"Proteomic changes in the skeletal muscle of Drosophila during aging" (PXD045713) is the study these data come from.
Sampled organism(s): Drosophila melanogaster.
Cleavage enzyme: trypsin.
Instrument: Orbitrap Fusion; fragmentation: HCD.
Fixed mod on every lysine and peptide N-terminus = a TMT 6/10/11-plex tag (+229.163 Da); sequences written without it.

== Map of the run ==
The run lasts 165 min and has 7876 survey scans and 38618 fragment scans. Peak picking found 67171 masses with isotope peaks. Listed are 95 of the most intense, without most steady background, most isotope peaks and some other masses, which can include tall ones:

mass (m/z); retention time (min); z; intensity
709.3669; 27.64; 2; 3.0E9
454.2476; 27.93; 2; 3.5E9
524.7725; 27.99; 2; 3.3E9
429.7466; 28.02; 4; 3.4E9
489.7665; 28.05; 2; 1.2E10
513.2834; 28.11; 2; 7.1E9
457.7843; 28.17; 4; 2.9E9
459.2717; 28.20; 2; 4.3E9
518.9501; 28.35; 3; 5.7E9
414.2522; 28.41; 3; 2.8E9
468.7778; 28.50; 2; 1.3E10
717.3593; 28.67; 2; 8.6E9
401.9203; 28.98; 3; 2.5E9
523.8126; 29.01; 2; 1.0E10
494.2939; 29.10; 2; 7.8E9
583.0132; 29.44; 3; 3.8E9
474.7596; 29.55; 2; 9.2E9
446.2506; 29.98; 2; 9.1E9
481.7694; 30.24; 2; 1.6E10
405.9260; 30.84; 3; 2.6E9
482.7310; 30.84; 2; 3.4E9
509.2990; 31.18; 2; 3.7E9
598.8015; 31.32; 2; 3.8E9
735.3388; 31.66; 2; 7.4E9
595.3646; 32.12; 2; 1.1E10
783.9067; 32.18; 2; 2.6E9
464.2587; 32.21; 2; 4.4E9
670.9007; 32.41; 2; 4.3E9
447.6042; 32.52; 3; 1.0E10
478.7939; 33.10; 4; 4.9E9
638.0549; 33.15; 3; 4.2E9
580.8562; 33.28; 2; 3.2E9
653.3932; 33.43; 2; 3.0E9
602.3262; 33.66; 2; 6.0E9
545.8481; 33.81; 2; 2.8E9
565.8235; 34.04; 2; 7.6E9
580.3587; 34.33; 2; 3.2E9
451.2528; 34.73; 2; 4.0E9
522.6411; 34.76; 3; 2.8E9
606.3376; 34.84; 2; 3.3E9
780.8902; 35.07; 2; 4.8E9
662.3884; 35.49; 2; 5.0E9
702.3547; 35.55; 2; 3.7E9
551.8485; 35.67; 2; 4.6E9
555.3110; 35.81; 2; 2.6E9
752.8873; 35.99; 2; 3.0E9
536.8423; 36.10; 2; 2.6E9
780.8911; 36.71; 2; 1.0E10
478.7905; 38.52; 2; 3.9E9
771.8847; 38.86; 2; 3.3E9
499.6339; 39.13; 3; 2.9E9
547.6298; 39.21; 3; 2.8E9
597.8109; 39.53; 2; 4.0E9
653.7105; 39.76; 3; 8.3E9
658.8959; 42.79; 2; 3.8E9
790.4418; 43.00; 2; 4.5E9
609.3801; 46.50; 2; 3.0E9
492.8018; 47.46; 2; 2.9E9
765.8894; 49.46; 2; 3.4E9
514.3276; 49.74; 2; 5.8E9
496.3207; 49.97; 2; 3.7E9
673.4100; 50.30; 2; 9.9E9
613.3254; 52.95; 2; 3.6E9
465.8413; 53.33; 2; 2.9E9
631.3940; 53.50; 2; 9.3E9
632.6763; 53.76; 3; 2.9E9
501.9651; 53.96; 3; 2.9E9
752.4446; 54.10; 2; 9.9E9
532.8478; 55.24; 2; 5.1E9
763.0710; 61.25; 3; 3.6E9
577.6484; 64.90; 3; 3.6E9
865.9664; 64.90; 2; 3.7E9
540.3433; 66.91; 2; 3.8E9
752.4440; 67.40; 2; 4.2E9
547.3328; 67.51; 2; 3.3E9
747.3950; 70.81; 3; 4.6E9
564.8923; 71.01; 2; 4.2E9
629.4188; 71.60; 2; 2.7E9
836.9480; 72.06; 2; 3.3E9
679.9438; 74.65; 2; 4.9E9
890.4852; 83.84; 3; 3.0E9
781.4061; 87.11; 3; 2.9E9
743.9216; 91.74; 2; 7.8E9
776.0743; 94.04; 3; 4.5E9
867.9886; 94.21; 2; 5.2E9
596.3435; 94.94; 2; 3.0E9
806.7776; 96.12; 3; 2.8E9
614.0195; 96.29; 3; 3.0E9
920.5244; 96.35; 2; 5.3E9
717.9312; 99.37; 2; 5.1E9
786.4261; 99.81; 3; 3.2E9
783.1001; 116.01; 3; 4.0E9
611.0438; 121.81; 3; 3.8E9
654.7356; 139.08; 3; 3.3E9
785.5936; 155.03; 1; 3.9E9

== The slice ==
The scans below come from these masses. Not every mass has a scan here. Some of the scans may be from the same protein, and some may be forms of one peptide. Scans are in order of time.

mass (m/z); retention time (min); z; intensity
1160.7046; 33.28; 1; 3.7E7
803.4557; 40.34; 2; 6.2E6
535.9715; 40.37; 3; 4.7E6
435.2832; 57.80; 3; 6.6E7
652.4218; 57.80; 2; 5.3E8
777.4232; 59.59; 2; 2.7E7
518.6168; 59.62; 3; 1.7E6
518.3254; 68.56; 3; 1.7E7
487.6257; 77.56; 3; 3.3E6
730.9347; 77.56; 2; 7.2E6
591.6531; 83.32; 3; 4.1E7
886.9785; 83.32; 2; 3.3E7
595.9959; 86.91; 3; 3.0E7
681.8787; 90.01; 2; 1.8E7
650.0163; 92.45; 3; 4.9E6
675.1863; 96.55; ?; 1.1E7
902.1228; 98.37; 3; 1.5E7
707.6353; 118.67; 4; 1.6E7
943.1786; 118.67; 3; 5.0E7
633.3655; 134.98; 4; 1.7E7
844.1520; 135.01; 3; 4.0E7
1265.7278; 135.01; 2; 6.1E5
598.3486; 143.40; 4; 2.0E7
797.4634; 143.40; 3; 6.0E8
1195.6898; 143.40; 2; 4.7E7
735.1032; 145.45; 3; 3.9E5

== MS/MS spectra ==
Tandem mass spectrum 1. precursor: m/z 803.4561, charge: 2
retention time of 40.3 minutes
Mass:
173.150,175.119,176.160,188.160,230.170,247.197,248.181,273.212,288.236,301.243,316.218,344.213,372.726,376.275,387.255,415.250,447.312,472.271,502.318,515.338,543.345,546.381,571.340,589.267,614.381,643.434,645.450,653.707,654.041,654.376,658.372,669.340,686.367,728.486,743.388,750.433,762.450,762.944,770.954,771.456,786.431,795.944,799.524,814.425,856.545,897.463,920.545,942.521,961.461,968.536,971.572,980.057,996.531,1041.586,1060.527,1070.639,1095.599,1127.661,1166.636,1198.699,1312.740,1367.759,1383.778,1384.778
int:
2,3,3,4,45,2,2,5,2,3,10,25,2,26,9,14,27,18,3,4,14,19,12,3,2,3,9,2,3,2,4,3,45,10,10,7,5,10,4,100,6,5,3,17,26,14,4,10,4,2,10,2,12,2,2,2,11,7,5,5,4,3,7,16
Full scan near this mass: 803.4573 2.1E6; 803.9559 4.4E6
Peptide candidates:
  NAGVDGAM(ox)VVAK [99%]
From: Heat shock protein 60A (Hsp60A, O02649) (or a close relative)
Annotated peaks: 376.275 [y1+]; 447.312 [y2+]; 546.381 [y3+]; 645.450 [y4+]; 920.545 [y7+]; 344.213 [b1+]; 415.250 [b2+]; 472.271 [b3+]; 571.340 [b4+]; 686.367 [b5+]; 743.388 [b6+]; 814.425 [b7+]; 961.461 [b8+]; 1060.527 [b9+]; 728.486 [y5-CH4SO+]; 799.524 [y6-CH4SO+]; 856.545 [y7-CH4SO+]; 971.572 [y8-CH4SO+]; 1070.639 [y9-CH4SO+]; 1127.661 [y10-CH4SO+]; 1198.699 [y11-CH4SO+]; 669.340 [b5-NH3+]; 897.463 [b8-CH4SO+]; 996.531 [b9-CH4SO+]; 1095.599 [b10-CH4SO+]; 1166.636 [b11-CH4SO+]; 316.218 [a1+]; 387.255 [a2+]; 543.345 [a4+]; 658.372 [a5+]; 786.431 [a7+]; 771.456 [p-CH4SO++]; 230.170 [whole tag]

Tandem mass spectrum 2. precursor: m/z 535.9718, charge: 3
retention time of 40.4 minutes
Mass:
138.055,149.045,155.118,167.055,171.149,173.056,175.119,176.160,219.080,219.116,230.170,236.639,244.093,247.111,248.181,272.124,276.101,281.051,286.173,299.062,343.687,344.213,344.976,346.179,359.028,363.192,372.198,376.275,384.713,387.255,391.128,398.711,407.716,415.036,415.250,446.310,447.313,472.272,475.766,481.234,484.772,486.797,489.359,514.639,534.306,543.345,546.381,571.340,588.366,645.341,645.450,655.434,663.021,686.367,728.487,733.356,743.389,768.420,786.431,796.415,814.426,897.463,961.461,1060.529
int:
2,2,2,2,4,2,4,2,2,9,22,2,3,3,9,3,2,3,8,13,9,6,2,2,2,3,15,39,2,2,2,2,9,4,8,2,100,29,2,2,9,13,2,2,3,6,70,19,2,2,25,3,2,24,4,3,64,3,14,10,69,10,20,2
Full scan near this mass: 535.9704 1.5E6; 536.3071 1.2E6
The same neutral mass as scan 1, in a different charge state and at about the same time. Shared peaks include scan 1's b6+, b7+, b8+, b9+, y1+, y2+, y3+ and y4+.
Peptide candidates:
  NAGVDGAM(ox)VVAK [99%]
From: Heat shock protein 60A (Hsp60A, O02649) (or a close relative)
Annotated peaks: 376.275 [y1+]; 447.313 [y2+]; 546.381 [y3+]; 645.450 [y4+]; 344.213 [b1+]; 415.250 [b2+]; 472.272 [b3+]; 571.340 [b4+]; 686.367 [b5+]; 743.389 [b6+]; 814.426 [b7+]; 961.461 [b8+]; 1060.529 [b9+]; 728.487 [y5-CH4SO+]; 796.415 [b7-H2O+]; 897.463 [b8-CH4SO+]; 387.255 [a2+]; 543.345 [a4+]; 786.431 [a7+]; 514.639 [p-CH4SO+++]; 173.056 [int DG]; 219.080 [int AM(ox)]; 219.116 [int M(ox)V-CO]; 244.093 [int DGA]; 247.111 [int M(ox)V]; 272.124 [int GVD]; 276.101 [int GAM(ox)]; 346.179 [int M(ox)VV]; 391.128 [int DGAM(ox)]; 230.170 [whole tag]

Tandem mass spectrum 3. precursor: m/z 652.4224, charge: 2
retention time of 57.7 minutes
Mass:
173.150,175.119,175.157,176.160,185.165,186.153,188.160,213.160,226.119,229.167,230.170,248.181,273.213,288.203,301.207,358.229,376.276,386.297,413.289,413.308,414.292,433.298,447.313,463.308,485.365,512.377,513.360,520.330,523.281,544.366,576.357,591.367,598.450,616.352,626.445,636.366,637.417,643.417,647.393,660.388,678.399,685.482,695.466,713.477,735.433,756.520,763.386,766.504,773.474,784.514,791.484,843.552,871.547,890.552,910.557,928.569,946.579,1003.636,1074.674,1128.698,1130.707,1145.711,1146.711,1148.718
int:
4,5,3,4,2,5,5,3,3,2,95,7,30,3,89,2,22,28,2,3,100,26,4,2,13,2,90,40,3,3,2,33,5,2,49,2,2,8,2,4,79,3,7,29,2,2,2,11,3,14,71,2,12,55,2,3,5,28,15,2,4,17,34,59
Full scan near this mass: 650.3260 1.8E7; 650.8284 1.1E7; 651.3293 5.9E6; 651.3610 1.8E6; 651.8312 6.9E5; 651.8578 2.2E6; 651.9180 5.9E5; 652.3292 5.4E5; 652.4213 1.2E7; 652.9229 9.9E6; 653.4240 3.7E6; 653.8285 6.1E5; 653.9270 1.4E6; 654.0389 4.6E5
Peptide candidates:
  AIVLSASGK [99%]
From: Delta(3,5)-Delta(2,4)-dienoyl-CoA isomerase, mitochondrial (Dmel\CG9577, Q9W5W8)
Annotated peaks: 376.276 [y1+]; 433.298 [y2+]; 520.330 [y3+]; 591.367 [y4+]; 678.399 [y5+]; 791.484 [y6+]; 890.552 [y7+]; 1003.636 [y8+]; 301.207 [b1+]; 414.292 [b2+]; 513.360 [b3+]; 626.445 [b4+]; 713.477 [b5+]; 784.514 [b6+]; 871.547 [b7+]; 928.569 [b8+]; 660.388 [y5-H2O+]; 773.474 [y6-H2O+]; 695.466 [b5-H2O+]; 766.504 [b6-H2O+]; 910.557 [b8-H2O+]; 273.213 [a1+]; 386.297 [a2+]; 485.365 [a3+]; 598.450 [a4+]; 685.482 [a5+]; 756.520 [a6+]; 843.552 [a7+]; 643.417 [p-H2O++]; 185.165 [int IV-CO]; 213.160 [int IV]; 230.170 [whole tag]

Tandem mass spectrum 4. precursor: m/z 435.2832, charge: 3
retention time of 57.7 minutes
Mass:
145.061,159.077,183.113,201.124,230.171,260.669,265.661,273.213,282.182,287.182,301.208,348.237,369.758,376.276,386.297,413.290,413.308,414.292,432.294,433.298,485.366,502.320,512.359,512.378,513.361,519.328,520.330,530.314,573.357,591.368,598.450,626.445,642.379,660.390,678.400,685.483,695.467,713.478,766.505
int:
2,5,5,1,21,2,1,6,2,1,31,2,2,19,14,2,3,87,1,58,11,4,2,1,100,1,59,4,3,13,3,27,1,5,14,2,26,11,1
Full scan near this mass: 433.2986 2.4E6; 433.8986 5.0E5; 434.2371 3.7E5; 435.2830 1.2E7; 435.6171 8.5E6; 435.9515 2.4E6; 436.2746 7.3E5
The same neutral mass as scan 3, at another charge and at about the same time. The peaks in common include scan 3's b3+, b4+, b5+, y1+, y2+, y3+, y4+ and y5+.
Peptide candidates:
  AIVLSASGK [99%]
From: Delta(3,5)-Delta(2,4)-dienoyl-CoA isomerase, mitochondrial (Dmel\CG9577, Q9W5W8)
Annotated peaks: 376.276 [y1+]; 433.298 [y2+]; 520.330 [y3+]; 260.669 [y3++]; 591.368 [y4+]; 678.400 [y5+]; 502.320 [y8++]; 301.208 [b1+]; 414.292 [b2+]; 513.361 [b3+]; 626.445 [b4+]; 713.478 [b5+]; 573.357 [y4-H2O+]; 287.182 [y4-H2O++]; 660.390 [y5-H2O+]; 695.467 [b5-H2O+]; 766.505 [b6-H2O+]; 273.213 [a1+]; 386.297 [a2+]; 485.366 [a3+]; 598.450 [a4+]; 685.483 [a5+]; 145.061 [int SG]; 159.077 [int SA]; 183.113 [int LS-H2O]; 201.124 [int LS]; 230.171 [whole tag]

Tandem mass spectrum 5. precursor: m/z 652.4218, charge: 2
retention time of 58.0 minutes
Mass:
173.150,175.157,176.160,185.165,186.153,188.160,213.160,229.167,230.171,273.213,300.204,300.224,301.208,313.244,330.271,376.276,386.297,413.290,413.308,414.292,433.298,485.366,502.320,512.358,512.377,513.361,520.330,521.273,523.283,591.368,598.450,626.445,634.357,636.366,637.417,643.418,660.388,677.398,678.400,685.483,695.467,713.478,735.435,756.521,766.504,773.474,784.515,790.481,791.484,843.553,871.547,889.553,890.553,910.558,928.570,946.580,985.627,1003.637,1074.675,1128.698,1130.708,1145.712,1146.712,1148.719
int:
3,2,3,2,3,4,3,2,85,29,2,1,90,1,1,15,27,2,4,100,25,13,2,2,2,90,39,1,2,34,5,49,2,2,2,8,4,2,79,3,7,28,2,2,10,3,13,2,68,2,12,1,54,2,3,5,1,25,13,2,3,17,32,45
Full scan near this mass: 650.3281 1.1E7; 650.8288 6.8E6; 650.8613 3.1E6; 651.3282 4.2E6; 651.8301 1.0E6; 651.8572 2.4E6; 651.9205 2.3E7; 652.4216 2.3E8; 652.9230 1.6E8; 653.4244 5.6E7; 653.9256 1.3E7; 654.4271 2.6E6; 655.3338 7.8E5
The same precursor as scan 3 and at about the same time. Recurring here: that scan's y1+, y2+, y3+, y4+, y5+, y6+, y7+ and y8+.
Peptide candidates:
  AIVLSASGK [99%]
From: Delta(3,5)-Delta(2,4)-dienoyl-CoA isomerase, mitochondrial (Dmel\CG9577, Q9W5W8)
Annotated peaks: 376.276 [y1+]; 433.298 [y2+]; 520.330 [y3+]; 591.368 [y4+]; 678.400 [y5+]; 791.484 [y6+]; 890.553 [y7+]; 1003.637 [y8+]; 502.320 [y8++]; 301.208 [b1+]; 414.292 [b2+]; 513.361 [b3+]; 626.445 [b4+]; 713.478 [b5+]; 784.515 [b6+]; 871.547 [b7+]; 928.570 [b8+]; 660.388 [y5-H2O+]; 773.474 [y6-H2O+]; 985.627 [y8-H2O+]; 695.467 [b5-H2O+]; 766.504 [b6-H2O+]; 910.558 [b8-H2O+]; 273.213 [a1+]; 386.297 [a2+]; 485.366 [a3+]; 598.450 [a4+]; 685.483 [a5+]; 756.521 [a6+]; 843.553 [a7+]; 643.418 [p-H2O++]; 185.165 [int IV-CO]; 213.160 [int IV]; 230.171 [whole tag]

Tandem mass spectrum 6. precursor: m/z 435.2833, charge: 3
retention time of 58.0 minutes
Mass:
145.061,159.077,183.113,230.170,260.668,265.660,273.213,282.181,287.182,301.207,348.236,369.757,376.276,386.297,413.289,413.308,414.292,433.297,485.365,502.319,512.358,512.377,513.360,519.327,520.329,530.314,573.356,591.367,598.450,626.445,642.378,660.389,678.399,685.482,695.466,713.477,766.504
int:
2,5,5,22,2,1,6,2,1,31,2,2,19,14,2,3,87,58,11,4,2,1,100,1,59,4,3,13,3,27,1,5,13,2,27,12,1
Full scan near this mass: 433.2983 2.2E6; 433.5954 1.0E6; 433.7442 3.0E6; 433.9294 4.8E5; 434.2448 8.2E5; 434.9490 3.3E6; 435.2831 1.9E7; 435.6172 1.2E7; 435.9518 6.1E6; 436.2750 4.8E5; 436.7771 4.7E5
Same precursor as scan 4 and at about the same time. Shared peaks include scan 4's b5+, y1+, y2+, y3+, y3++, y4+, y5+ and y8++.
Peptide candidates:
  AIVLSASGK [99%]
From: Delta(3,5)-Delta(2,4)-dienoyl-CoA isomerase, mitochondrial (Dmel\CG9577, Q9W5W8)
Annotated peaks: 376.276 [y1+]; 433.297 [y2+]; 520.329 [y3+]; 260.668 [y3++]; 591.367 [y4+]; 678.399 [y5+]; 502.319 [y8++]; 301.207 [b1+]; 414.292 [b2+]; 513.360 [b3+]; 626.445 [b4+]; 713.477 [b5+]; 573.356 [y4-H2O+]; 287.182 [y4-H2O++]; 660.389 [y5-H2O+]; 695.466 [b5-H2O+]; 766.504 [b6-H2O+]; 273.213 [a1+]; 386.297 [a2+]; 485.365 [a3+]; 598.450 [a4+]; 685.482 [a5+]; 145.061 [int SG]; 159.077 [int SA]; 230.170 [whole tag]

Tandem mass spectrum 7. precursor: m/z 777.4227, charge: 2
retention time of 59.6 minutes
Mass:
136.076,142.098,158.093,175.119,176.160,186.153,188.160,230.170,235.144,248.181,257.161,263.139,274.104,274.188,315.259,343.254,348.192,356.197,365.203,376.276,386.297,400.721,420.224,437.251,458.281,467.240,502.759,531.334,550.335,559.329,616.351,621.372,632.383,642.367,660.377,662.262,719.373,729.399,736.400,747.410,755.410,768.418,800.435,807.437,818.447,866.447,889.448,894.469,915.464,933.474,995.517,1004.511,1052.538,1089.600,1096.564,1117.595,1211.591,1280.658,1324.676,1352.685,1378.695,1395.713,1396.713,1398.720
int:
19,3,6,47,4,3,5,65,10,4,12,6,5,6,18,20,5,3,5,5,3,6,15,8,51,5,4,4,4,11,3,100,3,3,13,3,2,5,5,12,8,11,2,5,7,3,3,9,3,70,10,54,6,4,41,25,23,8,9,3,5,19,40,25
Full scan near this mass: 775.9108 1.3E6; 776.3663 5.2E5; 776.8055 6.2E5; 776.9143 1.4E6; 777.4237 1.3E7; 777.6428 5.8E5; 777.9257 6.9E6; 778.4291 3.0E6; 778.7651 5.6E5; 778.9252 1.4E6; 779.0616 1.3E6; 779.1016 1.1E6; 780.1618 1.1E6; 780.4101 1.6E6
Peptide candidates:
  LDTTSADAIYVR [99%]
From: RE69804p (Tpr2, Q8IGL2)
Annotated peaks: 175.119 [y1+]; 274.188 [y2+]; 437.251 [y3+]; 550.335 [y4+]; 621.372 [y5+]; 736.400 [y6+]; 807.437 [y7+]; 894.469 [y8+]; 995.517 [y9+]; 1096.564 [y10+]; 1211.591 [y11+]; 343.254 [b1+]; 458.281 [b2+]; 559.329 [b3+]; 660.377 [b4+]; 747.410 [b5+]; 818.447 [b6+]; 933.474 [b7+]; 1004.511 [b8+]; 1117.595 [b9+]; 1280.658 [b10+]; 158.093 [y1-NH3+]; 257.161 [y2-NH3+]; 420.224 [y3-NH3+]; 719.373 [y6-NH3+]; 642.367 [b4-H2O+]; 729.399 [b5-H2O+]; 800.435 [b6-H2O+]; 915.464 [b7-H2O+]; 315.259 [a1+]; 531.334 [a3+]; 632.383 [a4+]; 1089.600 [a9+]; 768.418 [p-H2O++]; 235.144 [int YV-CO]; 263.139 [int YV]; 274.104 [int SAD]; 348.192 [int AIY]; 136.076 [immonium Y]; 230.170 [whole tag]

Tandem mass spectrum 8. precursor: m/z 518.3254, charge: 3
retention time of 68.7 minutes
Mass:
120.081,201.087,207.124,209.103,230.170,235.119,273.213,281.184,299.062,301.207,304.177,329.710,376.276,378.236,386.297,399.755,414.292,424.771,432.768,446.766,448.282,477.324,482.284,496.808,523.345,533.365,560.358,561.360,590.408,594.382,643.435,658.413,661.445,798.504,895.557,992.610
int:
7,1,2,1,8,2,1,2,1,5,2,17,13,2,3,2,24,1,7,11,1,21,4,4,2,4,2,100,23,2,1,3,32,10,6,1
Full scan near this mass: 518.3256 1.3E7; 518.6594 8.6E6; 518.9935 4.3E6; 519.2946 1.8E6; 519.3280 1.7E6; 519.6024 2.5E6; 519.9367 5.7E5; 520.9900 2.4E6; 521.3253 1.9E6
Peptide candidates:
  AIFPPHALTK [99%]
From: Ankyrin (Ank, Q24241)
Annotated peaks: 376.276 [y1+]; 477.324 [y2+]; 590.408 [y3+]; 661.445 [y4+]; 798.504 [y5+]; 399.755 [y5++]; 895.557 [y6+]; 448.282 [y6++]; 992.610 [y7+]; 496.808 [y7++]; 301.207 [b1+]; 414.292 [b2+]; 561.360 [b3+]; 658.413 [b4+]; 446.766 [b6++]; 482.284 [b7++]; 643.435 [y4-H2O+]; 273.213 [a1+]; 386.297 [a2+]; 533.365 [a3+]; 207.124 [int PH-CO]; 209.103 [int HA]; 235.119 [int PH]; 120.081 [immonium F]; 230.170 [whole tag]

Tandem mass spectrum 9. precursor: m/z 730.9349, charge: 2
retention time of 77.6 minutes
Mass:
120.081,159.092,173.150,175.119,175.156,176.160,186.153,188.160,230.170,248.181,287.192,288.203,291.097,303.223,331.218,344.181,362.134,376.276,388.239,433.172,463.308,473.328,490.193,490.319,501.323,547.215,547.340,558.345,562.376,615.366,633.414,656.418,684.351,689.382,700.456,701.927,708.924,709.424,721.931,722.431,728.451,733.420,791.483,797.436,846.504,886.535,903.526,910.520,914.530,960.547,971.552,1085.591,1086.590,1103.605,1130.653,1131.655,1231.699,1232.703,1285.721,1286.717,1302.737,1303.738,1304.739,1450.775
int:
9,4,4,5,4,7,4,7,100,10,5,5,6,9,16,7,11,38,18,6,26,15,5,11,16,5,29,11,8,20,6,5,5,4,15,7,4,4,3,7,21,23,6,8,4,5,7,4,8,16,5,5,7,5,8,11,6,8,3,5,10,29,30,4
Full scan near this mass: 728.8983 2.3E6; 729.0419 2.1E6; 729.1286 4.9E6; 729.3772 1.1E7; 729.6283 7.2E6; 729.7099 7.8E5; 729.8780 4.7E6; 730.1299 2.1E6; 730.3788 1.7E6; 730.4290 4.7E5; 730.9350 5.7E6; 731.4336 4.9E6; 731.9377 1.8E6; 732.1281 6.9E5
Peptide candidates:
  TGLGGLWGNK [99%]
From: LD06095p (IPP, Q7K161)
Annotated peaks: 376.276 [y1+]; 490.319 [y2+]; 547.340 [y3+]; 733.420 [y4+]; 846.504 [y5+]; 903.526 [y6+]; 960.547 [y7+]; 1130.653 [y9+]; 331.218 [b1+]; 388.239 [b2+]; 501.323 [b3+]; 558.345 [b4+]; 615.366 [b5+]; 728.451 [b6+]; 914.530 [b7+]; 971.552 [b8+]; 1085.591 [b9+]; 303.223 [a1+]; 473.328 [a3+]; 700.456 [a6+]; 886.535 [a7+]; 721.931 [p-H2O++]; 159.092 [immonium W]; 230.170 [whole tag]; 1131.655 [y9+ isotope]

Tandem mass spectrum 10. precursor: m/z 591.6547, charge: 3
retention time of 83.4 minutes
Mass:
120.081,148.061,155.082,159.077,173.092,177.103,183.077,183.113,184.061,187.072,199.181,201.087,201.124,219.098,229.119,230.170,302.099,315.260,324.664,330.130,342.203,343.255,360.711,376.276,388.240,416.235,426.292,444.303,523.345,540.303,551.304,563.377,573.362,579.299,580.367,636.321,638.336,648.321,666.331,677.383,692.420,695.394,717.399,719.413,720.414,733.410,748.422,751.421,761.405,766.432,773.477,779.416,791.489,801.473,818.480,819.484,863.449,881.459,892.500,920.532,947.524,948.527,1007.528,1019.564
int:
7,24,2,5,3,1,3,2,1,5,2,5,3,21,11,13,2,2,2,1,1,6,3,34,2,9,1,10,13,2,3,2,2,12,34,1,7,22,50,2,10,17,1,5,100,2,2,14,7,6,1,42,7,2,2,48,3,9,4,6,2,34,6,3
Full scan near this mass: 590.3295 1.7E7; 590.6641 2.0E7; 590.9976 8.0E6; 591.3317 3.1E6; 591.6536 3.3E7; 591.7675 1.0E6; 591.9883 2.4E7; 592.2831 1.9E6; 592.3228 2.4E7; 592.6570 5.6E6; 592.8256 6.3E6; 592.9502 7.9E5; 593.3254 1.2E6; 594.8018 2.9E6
Peptide candidates:
  GEYSLIDADGFK [99%]
From: Ccp84Ae (Ccp84Ae, O97062)
Annotated peaks: 376.276 [y1+]; 523.345 [y2+]; 580.367 [y3+]; 695.394 [y4+]; 766.432 [y5+]; 881.459 [y6+]; 416.235 [b2+]; 579.299 [b3+]; 666.331 [b4+]; 779.416 [b5+]; 892.500 [b6+]; 1007.528 [b7+]; 677.383 [y4-H2O+]; 748.422 [y5-H2O+]; 863.449 [y6-H2O+]; 648.321 [b4-H2O+]; 761.405 [b5-H2O+]; 388.240 [a2+]; 551.304 [a3+]; 638.336 [a4+]; 751.421 [a5+]; 159.077 [int DA-CO]; 183.113 [int SL-H2O]; 187.072 [int DA]; 201.124 [int SL]; 229.119 [int ID]; 302.099 [int DAD]; 342.203 [int LID]; 120.081 [immonium F]; 230.170 [whole tag]

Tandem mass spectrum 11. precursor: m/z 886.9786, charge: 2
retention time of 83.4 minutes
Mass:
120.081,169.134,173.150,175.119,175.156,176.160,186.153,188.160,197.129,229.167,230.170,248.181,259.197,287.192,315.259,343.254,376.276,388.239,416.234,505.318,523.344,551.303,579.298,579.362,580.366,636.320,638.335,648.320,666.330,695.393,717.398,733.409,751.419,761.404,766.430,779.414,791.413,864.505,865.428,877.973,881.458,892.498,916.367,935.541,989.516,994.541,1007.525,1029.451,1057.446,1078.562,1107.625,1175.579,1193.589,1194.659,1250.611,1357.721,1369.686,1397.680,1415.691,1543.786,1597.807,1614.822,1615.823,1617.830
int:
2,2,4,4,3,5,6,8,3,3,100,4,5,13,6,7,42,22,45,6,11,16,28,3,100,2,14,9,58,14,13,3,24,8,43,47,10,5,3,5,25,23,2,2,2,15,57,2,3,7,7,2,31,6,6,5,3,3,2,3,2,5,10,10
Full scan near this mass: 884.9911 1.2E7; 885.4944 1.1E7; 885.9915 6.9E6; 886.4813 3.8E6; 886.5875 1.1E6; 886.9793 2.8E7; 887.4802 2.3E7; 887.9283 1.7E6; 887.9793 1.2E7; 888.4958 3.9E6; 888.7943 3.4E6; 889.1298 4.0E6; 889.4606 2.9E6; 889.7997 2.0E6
The same neutral mass as scan 10, at another charge and at about the same time. Shared peaks include that scan's b6+, b7+, y1+, y2+, y3+, y4+, y5+ and y6+.
Peptide candidates:
  GEYSLIDADGFK [99%]
From: Ccp84Ae (Ccp84Ae, O97062)
Annotated peaks: 376.276 [y1+]; 523.344 [y2+]; 580.366 [y3+]; 695.393 [y4+]; 766.430 [y5+]; 881.458 [y6+]; 994.541 [y7+]; 1107.625 [y8+]; 1194.659 [y9+]; 1357.721 [y10+]; 287.192 [b1+]; 416.234 [b2+]; 579.298 [b3+]; 666.330 [b4+]; 779.414 [b5+]; 892.498 [b6+]; 1007.525 [b7+]; 1078.562 [b8+]; 1193.589 [b9+]; 1250.611 [b10+]; 1397.680 [b11+]; 648.320 [b4-H2O+]; 761.404 [b5-H2O+]; 989.516 [b7-H2O+]; 1175.579 [b9-H2O+]; 259.197 [a1+]; 388.239 [a2+]; 551.303 [a3+]; 638.335 [a4+]; 751.419 [a5+]; 864.505 [a6+]; 1369.686 [a11+]; 877.973 [p-H2O++]; 120.081 [immonium F]; 230.170 [whole tag]

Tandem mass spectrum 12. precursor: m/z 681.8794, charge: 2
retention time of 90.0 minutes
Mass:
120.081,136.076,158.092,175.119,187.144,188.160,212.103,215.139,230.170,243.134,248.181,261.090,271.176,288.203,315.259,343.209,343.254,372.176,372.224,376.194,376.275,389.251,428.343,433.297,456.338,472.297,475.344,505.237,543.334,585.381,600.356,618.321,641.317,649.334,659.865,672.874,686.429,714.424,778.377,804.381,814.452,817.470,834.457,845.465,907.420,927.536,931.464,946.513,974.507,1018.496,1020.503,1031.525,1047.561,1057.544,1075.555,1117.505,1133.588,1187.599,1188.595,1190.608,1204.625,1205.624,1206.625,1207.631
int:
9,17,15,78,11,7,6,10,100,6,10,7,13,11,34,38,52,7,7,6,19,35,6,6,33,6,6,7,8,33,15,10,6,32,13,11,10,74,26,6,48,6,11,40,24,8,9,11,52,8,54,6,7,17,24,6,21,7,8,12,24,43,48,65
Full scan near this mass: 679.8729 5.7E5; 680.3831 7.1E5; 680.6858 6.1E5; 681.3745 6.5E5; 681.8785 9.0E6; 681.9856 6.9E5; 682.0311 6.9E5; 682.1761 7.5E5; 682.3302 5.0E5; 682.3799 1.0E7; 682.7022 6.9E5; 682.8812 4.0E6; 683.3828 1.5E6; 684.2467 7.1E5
Peptide candidates:
  LITMEEELR [80%]
From: Ras GTPase-activating protein raskol (raskol, Q8T498), if the peptide is right
Annotated peaks: 175.119 [y1+]; 288.203 [y2+]; 907.420 [y7+]; 1020.503 [y8+]; 343.254 [b1+]; 456.338 [b2+]; 817.470 [b5+]; 946.513 [b6+]; 1075.555 [b7+]; 158.092 [y1-NH3+]; 271.176 [y2-NH3+]; 1057.544 [b7-H2O+]; 315.259 [a1+]; 428.343 [a2+]; 1047.561 [a7+]; 672.874 [p-H2O++]; 372.176 [int EEL]; 230.170 [whole tag]

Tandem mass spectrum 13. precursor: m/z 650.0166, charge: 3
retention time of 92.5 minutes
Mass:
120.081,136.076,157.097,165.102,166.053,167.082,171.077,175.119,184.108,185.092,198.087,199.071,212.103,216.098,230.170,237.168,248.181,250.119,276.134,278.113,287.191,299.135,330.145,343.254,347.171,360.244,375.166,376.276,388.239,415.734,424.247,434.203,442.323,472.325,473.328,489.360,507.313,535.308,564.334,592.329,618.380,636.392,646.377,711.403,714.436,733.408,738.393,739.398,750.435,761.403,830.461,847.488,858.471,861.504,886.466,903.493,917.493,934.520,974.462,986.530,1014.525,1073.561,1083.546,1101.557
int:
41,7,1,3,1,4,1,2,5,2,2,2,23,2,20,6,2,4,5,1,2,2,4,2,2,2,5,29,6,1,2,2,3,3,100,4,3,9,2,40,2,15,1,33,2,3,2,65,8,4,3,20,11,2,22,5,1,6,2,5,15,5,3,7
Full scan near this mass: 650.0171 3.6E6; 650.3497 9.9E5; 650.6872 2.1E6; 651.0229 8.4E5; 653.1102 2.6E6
Peptide candidates:
  GTFGFFQSPNYPK [99%]
From: Cubilin homolog (Cubn, Q9W332)
Annotated peaks: 376.276 [y1+]; 473.328 [y2+]; 237.168 [y2++]; 636.392 [y3+]; 750.435 [y4+]; 847.488 [y5+]; 424.247 [y5++]; 934.520 [y6+]; 287.191 [b1+]; 388.239 [b2+]; 535.308 [b3+]; 592.329 [b4+]; 739.398 [b5+]; 886.466 [b6+]; 1014.525 [b7+]; 1101.557 [b8+]; 618.380 [y3-H2O+]; 733.408 [y4-NH3+]; 830.461 [y5-NH3+]; 415.734 [y5-NH3++]; 917.493 [y6-NH3+]; 1083.546 [b8-H2O+]; 360.244 [a2+]; 507.313 [a3+]; 564.334 [a4+]; 711.403 [a5+]; 858.471 [a6+]; 986.530 [a7+]; 1073.561 [a8+]; 157.097 [int SP-CO]; 167.082 [int SP-H2O]; 184.108 [int PN-CO]; 185.092 [int SP]; 198.087 [int QS-H2O]; 212.103 [int PN]; 216.098 [int QS]; 250.119 [int NY-CO]; 276.134 [int FQ]; 278.113 [int NY]; 299.135 [int SPN]; 375.166 [int PNY]; 120.081 [immonium F]; 136.076 [immonium Y]; 230.170 [whole tag]

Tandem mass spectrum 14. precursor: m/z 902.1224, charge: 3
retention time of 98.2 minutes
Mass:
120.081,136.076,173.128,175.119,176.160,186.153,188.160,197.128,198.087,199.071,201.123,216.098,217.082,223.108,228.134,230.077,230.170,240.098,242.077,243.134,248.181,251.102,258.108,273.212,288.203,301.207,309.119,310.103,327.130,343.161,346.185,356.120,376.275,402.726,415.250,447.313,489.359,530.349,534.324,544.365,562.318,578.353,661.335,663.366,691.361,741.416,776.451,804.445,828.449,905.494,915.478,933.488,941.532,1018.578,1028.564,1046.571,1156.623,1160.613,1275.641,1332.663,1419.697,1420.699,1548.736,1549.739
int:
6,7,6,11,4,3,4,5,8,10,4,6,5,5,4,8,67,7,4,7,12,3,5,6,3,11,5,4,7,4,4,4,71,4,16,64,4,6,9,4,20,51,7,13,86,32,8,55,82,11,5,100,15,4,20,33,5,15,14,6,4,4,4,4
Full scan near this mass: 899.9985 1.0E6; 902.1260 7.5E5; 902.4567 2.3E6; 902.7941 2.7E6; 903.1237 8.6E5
Peptide candidates:
  ANFELELNDGSEQSISYMAK [99%]
From: Uncharacterized protein, isoform A (Dmel\CG6908, Q9VGJ6)
Annotated peaks: 376.275 [y1+]; 447.313 [y2+]; 578.353 [y3+]; 741.416 [y4+]; 828.449 [y5+]; 941.532 [y6+]; 1028.564 [y7+]; 1156.623 [y8+]; 301.207 [b1+]; 415.250 [b2+]; 562.318 [b3+]; 691.361 [b4+]; 804.445 [b5+]; 933.488 [b6+]; 1046.571 [b7+]; 1160.613 [b8+]; 1275.641 [b9+]; 1332.663 [b10+]; 1419.697 [b11+]; 1548.736 [b12+]; 915.478 [b6-H2O+]; 273.212 [a1+]; 534.324 [a3+]; 663.366 [a4+]; 776.451 [a5+]; 905.494 [a6+]; 1018.578 [a7+]; 173.128 [int SI-CO]; 198.087 [int QS-H2O]; 199.071 [int SE-H2O]; 201.123 [int SI]; 216.098 [int QS]; 217.082 [int SE]; 223.108 [int SY-CO]; 228.134 [int LN]; 230.077 [int ND]; 240.098 [int EQ-H2O]; 243.134 [int EL]; 251.102 [int SY]; 258.108 [int EQ]; 343.161 [int LND]; 120.081 [immonium F]; 136.076 [immonium Y]; 230.170 [whole tag]; 1420.699 [b11+ isotope]; 1549.739 [b12+ isotope]

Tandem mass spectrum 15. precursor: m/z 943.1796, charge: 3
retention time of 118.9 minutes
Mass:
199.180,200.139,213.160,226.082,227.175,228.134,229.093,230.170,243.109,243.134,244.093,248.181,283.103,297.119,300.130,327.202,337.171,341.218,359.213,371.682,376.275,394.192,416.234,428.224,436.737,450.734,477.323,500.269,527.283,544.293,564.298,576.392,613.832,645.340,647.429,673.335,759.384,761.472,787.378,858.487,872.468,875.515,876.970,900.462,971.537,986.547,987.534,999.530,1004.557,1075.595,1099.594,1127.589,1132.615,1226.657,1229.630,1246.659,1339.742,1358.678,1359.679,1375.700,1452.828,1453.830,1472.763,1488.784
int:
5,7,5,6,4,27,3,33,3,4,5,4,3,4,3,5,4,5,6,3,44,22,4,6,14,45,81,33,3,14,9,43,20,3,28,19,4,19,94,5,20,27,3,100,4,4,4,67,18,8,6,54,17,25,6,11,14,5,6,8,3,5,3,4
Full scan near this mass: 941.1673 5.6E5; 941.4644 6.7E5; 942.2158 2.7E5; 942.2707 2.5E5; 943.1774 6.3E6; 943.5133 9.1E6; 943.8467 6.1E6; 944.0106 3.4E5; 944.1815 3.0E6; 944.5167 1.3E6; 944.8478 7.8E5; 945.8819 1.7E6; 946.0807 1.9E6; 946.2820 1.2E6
Peptide candidates:
  EGQENIVQVLLENGAENNAVTK [99%]
From: Ankyrin (Ank, Q24241)
Annotated peaks: 376.275 [y1+]; 477.323 [y2+]; 576.392 [y3+]; 647.429 [y4+]; 761.472 [y5+]; 875.515 [y6+]; 1004.557 [y7+]; 1075.595 [y8+]; 1132.615 [y9+]; 1246.659 [y10+]; 1375.700 [y11+]; 1488.784 [y12+]; 359.213 [b1+]; 416.234 [b2+]; 544.293 [b3+]; 673.335 [b4+]; 787.378 [b5+]; 900.462 [b6+]; 999.530 [b7+]; 1127.589 [b8+]; 1226.657 [b9+]; 1339.742 [b10+]; 1452.828 [b11+]; 858.487 [y6-NH3+]; 986.547 [y7-H2O+]; 987.534 [y7-NH3+]; 1229.630 [y10-NH3+]; 1358.678 [y11-NH3+]; 645.340 [a4+]; 759.384 [a5+]; 872.468 [a6+]; 971.537 [a7+]; 1099.594 [a8+]; 199.180 [int LL-CO]; 200.139 [int NI-CO]; 213.160 [int IV]; 226.082 [int EN-H2O]; 227.175 [int LL]; 228.134 [int NI]; 229.093 [int NN]; 243.109 [int NGA]; 243.134 [int LE]; 244.093 [int EN]; 300.130 [int NNA]; 327.202 [int NIV]; 341.218 [int IVQ]; 230.170 [whole tag]; 1359.679 [y11-NH3+ isotope]; 1453.830 [b11+ isotope]

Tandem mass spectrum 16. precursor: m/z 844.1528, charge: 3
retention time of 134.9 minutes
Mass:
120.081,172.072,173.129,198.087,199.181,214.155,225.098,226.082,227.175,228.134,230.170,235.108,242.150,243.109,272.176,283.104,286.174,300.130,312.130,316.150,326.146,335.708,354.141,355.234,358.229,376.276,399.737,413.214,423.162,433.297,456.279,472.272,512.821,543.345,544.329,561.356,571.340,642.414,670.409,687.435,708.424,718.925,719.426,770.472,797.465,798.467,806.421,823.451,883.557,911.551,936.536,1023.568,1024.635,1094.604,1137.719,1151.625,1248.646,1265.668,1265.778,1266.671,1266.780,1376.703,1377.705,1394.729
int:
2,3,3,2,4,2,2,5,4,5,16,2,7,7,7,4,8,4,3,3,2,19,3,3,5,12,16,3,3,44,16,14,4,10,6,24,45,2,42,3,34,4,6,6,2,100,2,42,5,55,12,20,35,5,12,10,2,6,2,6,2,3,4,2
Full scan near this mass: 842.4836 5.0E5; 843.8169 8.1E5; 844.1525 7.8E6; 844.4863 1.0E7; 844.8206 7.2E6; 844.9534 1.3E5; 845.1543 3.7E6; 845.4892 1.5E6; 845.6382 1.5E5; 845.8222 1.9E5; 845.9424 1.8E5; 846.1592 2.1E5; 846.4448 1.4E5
Peptide candidates:
  QNVVQILLQNGASIDFQGK [99%]
From: Ankyrin (Ank, Q24241)
Annotated peaks: 376.276 [y1+]; 433.297 [y2+]; 561.356 [y3+]; 708.424 [y4+]; 823.451 [y5+]; 936.536 [y6+]; 1023.568 [y7+]; 1094.604 [y8+]; 1151.625 [y9+]; 1265.668 [y10+]; 358.229 [b1+]; 472.272 [b2+]; 571.340 [b3+]; 670.409 [b4+]; 798.467 [b5+]; 911.551 [b6+]; 1024.635 [b7+]; 1137.719 [b8+]; 1265.778 [b9+]; 544.329 [y3-NH3+]; 806.421 [y5-NH3+]; 1248.646 [y10-NH3+]; 1376.703 [y11-NH3+]; 543.345 [a3+]; 642.414 [a4+]; 770.472 [a5+]; 883.557 [a6+]; 172.072 [int NG]; 199.181 [int IL-CO]; 214.155 [int QI-CO]; 227.175 [int IL]; 228.134 [int VQ]; 242.150 [int QI]; 243.109 [int QN]; 300.130 [int QNG]; 316.150 [int SID]; 355.234 [int QIL]; 413.214 [int LQNG]; 120.081 [immonium F]; 230.170 [whole tag]; 1266.671 [y10+ isotope]; 1266.780 [b9+ isotope]; 1377.705 [y11-NH3+ isotope]

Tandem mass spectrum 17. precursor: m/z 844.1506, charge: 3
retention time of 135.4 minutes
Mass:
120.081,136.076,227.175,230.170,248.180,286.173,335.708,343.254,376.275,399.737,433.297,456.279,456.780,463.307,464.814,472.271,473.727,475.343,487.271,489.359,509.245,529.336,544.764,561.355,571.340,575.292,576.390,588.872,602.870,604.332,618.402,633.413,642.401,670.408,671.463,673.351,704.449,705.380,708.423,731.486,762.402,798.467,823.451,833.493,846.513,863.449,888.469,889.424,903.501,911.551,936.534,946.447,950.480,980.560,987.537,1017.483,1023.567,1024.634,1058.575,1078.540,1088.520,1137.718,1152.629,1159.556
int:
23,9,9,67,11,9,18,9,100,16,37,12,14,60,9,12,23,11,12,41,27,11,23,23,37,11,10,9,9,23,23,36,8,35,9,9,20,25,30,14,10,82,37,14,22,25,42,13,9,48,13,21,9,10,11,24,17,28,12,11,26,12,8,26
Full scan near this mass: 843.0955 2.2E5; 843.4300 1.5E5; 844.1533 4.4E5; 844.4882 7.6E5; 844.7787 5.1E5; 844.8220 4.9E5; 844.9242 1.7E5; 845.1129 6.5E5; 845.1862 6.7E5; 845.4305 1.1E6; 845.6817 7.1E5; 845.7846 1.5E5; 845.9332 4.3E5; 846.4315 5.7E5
The same precursor as scan 16 and at about the same time. The peaks in common include scan 16's b8+, y1+, y2+, y3+, y4+, y5+, y6+ and y7+.
Peptide candidates:
  QNVVQILLQNGASIDFQGK [99%]
From: Ankyrin (Ank, Q24241)
Annotated peaks: 376.275 [y1+]; 433.297 [y2+]; 561.355 [y3+]; 708.423 [y4+]; 823.451 [y5+]; 936.534 [y6+]; 1023.567 [y7+]; 980.560 [y16++]; 472.271 [b2+]; 571.340 [b3+]; 670.408 [b4+]; 798.467 [b5+]; 911.551 [b6+]; 1024.634 [b7+]; 1137.718 [b8+]; 120.081 [immonium F]; 230.170 [whole tag]

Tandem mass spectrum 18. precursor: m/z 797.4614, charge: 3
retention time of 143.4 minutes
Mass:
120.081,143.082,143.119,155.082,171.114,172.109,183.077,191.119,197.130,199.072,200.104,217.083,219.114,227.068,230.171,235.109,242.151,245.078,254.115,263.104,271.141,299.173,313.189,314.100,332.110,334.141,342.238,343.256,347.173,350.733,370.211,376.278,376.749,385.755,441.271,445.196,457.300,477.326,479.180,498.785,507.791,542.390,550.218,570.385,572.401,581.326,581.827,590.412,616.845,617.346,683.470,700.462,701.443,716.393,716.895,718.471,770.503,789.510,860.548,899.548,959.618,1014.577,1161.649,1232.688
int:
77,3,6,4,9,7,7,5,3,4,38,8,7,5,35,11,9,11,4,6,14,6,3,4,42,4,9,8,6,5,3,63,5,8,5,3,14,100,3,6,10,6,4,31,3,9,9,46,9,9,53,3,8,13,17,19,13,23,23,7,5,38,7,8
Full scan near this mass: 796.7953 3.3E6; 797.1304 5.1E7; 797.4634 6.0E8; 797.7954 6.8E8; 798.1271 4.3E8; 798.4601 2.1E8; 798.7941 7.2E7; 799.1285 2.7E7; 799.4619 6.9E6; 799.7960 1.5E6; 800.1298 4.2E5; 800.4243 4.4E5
Peptide candidates:
  LNLLSEDFAQAVAAQLTK [99%]
From: Delta(3,5)-Delta(2,4)-dienoyl-CoA isomerase, mitochondrial (Dmel\CG9577, Q9W5W8)
Annotated peaks: 376.278 [y1+]; 477.326 [y2+]; 590.412 [y3+]; 718.471 [y4+]; 789.510 [y5+]; 860.548 [y6+]; 959.618 [y7+]; 343.256 [b1+]; 457.300 [b2+]; 570.385 [b3+]; 683.470 [b4+]; 770.503 [b5+]; 899.548 [b6+]; 1014.577 [b7+]; 1161.649 [b8+]; 1232.688 [b9+]; 572.401 [y3-H2O+]; 700.462 [y4-H2O+]; 701.443 [y4-NH3+]; 350.733 [y4-H2O++]; 542.390 [a3+]; 143.082 [int AA]; 143.119 [int AV-CO]; 171.114 [int AV]; 172.109 [int AQ-CO]; 191.119 [int FA-CO]; 199.072 [int SE-H2O]; 200.104 [int AQ]; 217.083 [int SE]; 219.114 [int FA]; 227.068 [int ED-H2O]; 235.109 [int DF-CO]; 242.151 [int QL]; 245.078 [int ED]; 263.104 [int DF]; 271.141 [int AQA]; 299.173 [int QAV]; 313.189 [int AQL]; 314.100 [int SED-H2O]; 332.110 [int SED]; 334.141 [int DFA]; 347.173 [int FAQ]; 370.211 [int AQAV]; 445.196 [int LSED]; 479.180 [int SEDF]; 120.081 [immonium F]; 230.171 [whole tag]

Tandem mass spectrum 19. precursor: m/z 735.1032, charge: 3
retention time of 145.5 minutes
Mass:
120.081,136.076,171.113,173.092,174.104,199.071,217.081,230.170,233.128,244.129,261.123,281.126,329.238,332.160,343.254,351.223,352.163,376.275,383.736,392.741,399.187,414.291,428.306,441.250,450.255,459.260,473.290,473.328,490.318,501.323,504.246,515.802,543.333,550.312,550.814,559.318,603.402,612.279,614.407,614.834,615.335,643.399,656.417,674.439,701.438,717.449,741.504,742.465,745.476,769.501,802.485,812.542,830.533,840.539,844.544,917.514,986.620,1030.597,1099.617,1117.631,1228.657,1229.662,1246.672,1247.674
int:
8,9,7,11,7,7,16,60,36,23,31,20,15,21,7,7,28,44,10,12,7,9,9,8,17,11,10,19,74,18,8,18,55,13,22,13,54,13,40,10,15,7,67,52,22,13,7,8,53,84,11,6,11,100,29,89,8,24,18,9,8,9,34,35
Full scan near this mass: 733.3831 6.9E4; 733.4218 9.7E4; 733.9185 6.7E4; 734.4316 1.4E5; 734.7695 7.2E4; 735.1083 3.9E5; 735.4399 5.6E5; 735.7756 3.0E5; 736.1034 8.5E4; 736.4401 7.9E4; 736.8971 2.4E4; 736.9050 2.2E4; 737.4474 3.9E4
Peptide candidates:
  LASLSTDLSEIVAALNK [99%]
From: La protein homolog (La, P40796)
Annotated peaks: 376.275 [y1+]; 490.318 [y2+]; 603.402 [y3+]; 674.439 [y4+]; 745.476 [y5+]; 844.544 [y6+]; 343.254 [b1+]; 414.291 [b2+]; 501.323 [b3+]; 614.407 [b4+]; 701.438 [b5+]; 802.485 [b6+]; 917.514 [b7+]; 1030.597 [b8+]; 1117.631 [b9+]; 1246.672 [b10+]; 473.290 [y2-NH3+]; 1099.617 [b9-H2O+]; 1228.657 [b10-H2O+]; 473.328 [a3+]; 171.113 [int VA]; 199.071 [int TD-H2O]; 217.081 [int TD]; 230.170 [whole tag]; 1229.662 [b10-H2O+ isotope]; 1247.674 [b10+ isotope]

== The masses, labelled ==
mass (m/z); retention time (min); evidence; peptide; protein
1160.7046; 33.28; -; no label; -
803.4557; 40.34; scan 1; NAGVDGAM(ox)VVAK; Hsp60A (or a close relative)
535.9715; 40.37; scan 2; NAGVDGAM(ox)VVAK; Hsp60A (or a close relative)
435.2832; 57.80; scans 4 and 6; AIVLSASGK; Delta(3,5)-Delta(2,4)-dienoyl-CoA isomerase, mitochondrial (Q9W5W8)
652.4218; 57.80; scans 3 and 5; AIVLSASGK; Delta(3,5)-Delta(2,4)-dienoyl-CoA isomerase, mitochondrial (Q9W5W8)
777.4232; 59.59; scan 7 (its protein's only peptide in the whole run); LDTTSADAIYVR; Tpr2 (rests on one peptide)
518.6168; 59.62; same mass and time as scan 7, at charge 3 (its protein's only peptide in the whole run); LDTTSADAIYVR; Tpr2 (rests on one peptide)
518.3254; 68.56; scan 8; AIFPPHALTK; Ank
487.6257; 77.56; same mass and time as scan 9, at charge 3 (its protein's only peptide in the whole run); TGLGGLWGNK; IPP (rests on one peptide)
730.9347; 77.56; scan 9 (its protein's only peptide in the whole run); TGLGGLWGNK; IPP (rests on one peptide)
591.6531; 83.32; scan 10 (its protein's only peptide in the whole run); GEYSLIDADGFK; Ccp84Ae (rests on one peptide)
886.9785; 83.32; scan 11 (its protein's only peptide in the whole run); GEYSLIDADGFK; Ccp84Ae (rests on one peptide)
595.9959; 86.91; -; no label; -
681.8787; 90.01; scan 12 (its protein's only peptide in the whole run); LITMEEELR (uncertain); raskol, if the peptide is right (rests on one peptide)
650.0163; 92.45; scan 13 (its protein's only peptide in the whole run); GTFGFFQSPNYPK; Cubn (rests on one peptide)
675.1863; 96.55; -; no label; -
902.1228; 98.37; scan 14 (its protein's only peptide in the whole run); ANFELELNDGSEQSISYMAK; Uncharacterized protein, isoform A (Q9VGJ6) (rests on one peptide)
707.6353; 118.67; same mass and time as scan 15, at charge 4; EGQENIVQVLLENGAENNAVTK; Ank
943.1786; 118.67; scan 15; EGQENIVQVLLENGAENNAVTK; Ank
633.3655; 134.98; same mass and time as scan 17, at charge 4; QNVVQILLQNGASIDFQGK; Ank
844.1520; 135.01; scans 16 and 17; QNVVQILLQNGASIDFQGK; Ank
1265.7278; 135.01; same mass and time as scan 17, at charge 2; QNVVQILLQNGASIDFQGK; Ank
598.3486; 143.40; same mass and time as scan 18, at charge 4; LNLLSEDFAQAVAAQLTK; Delta(3,5)-Delta(2,4)-dienoyl-CoA isomerase, mitochondrial (Q9W5W8)
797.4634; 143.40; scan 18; LNLLSEDFAQAVAAQLTK; Delta(3,5)-Delta(2,4)-dienoyl-CoA isomerase, mitochondrial (Q9W5W8)
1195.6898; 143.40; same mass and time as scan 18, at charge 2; LNLLSEDFAQAVAAQLTK; Delta(3,5)-Delta(2,4)-dienoyl-CoA isomerase, mitochondrial (Q9W5W8)
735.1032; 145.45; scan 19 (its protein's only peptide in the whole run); LASLSTDLSEIVAALNK; La (rests on one peptide)

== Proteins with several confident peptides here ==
- Scans 3, 4, 5, 6 and 18: 2 peptides of Delta(3,5)-Delta(2,4)-dienoyl-CoA isomerase, mitochondrial (Dmel\CG9577, Q9W5W8). These scans cover residues 89-97 and 286-303 of its 312 residues.
- Scans 8, 15, 16 and 17: 3 peptides of Ankyrin (Ank, Q24241). These scans cover residues 540-561, 576-594 and 1103-1112 of its 1549 residues.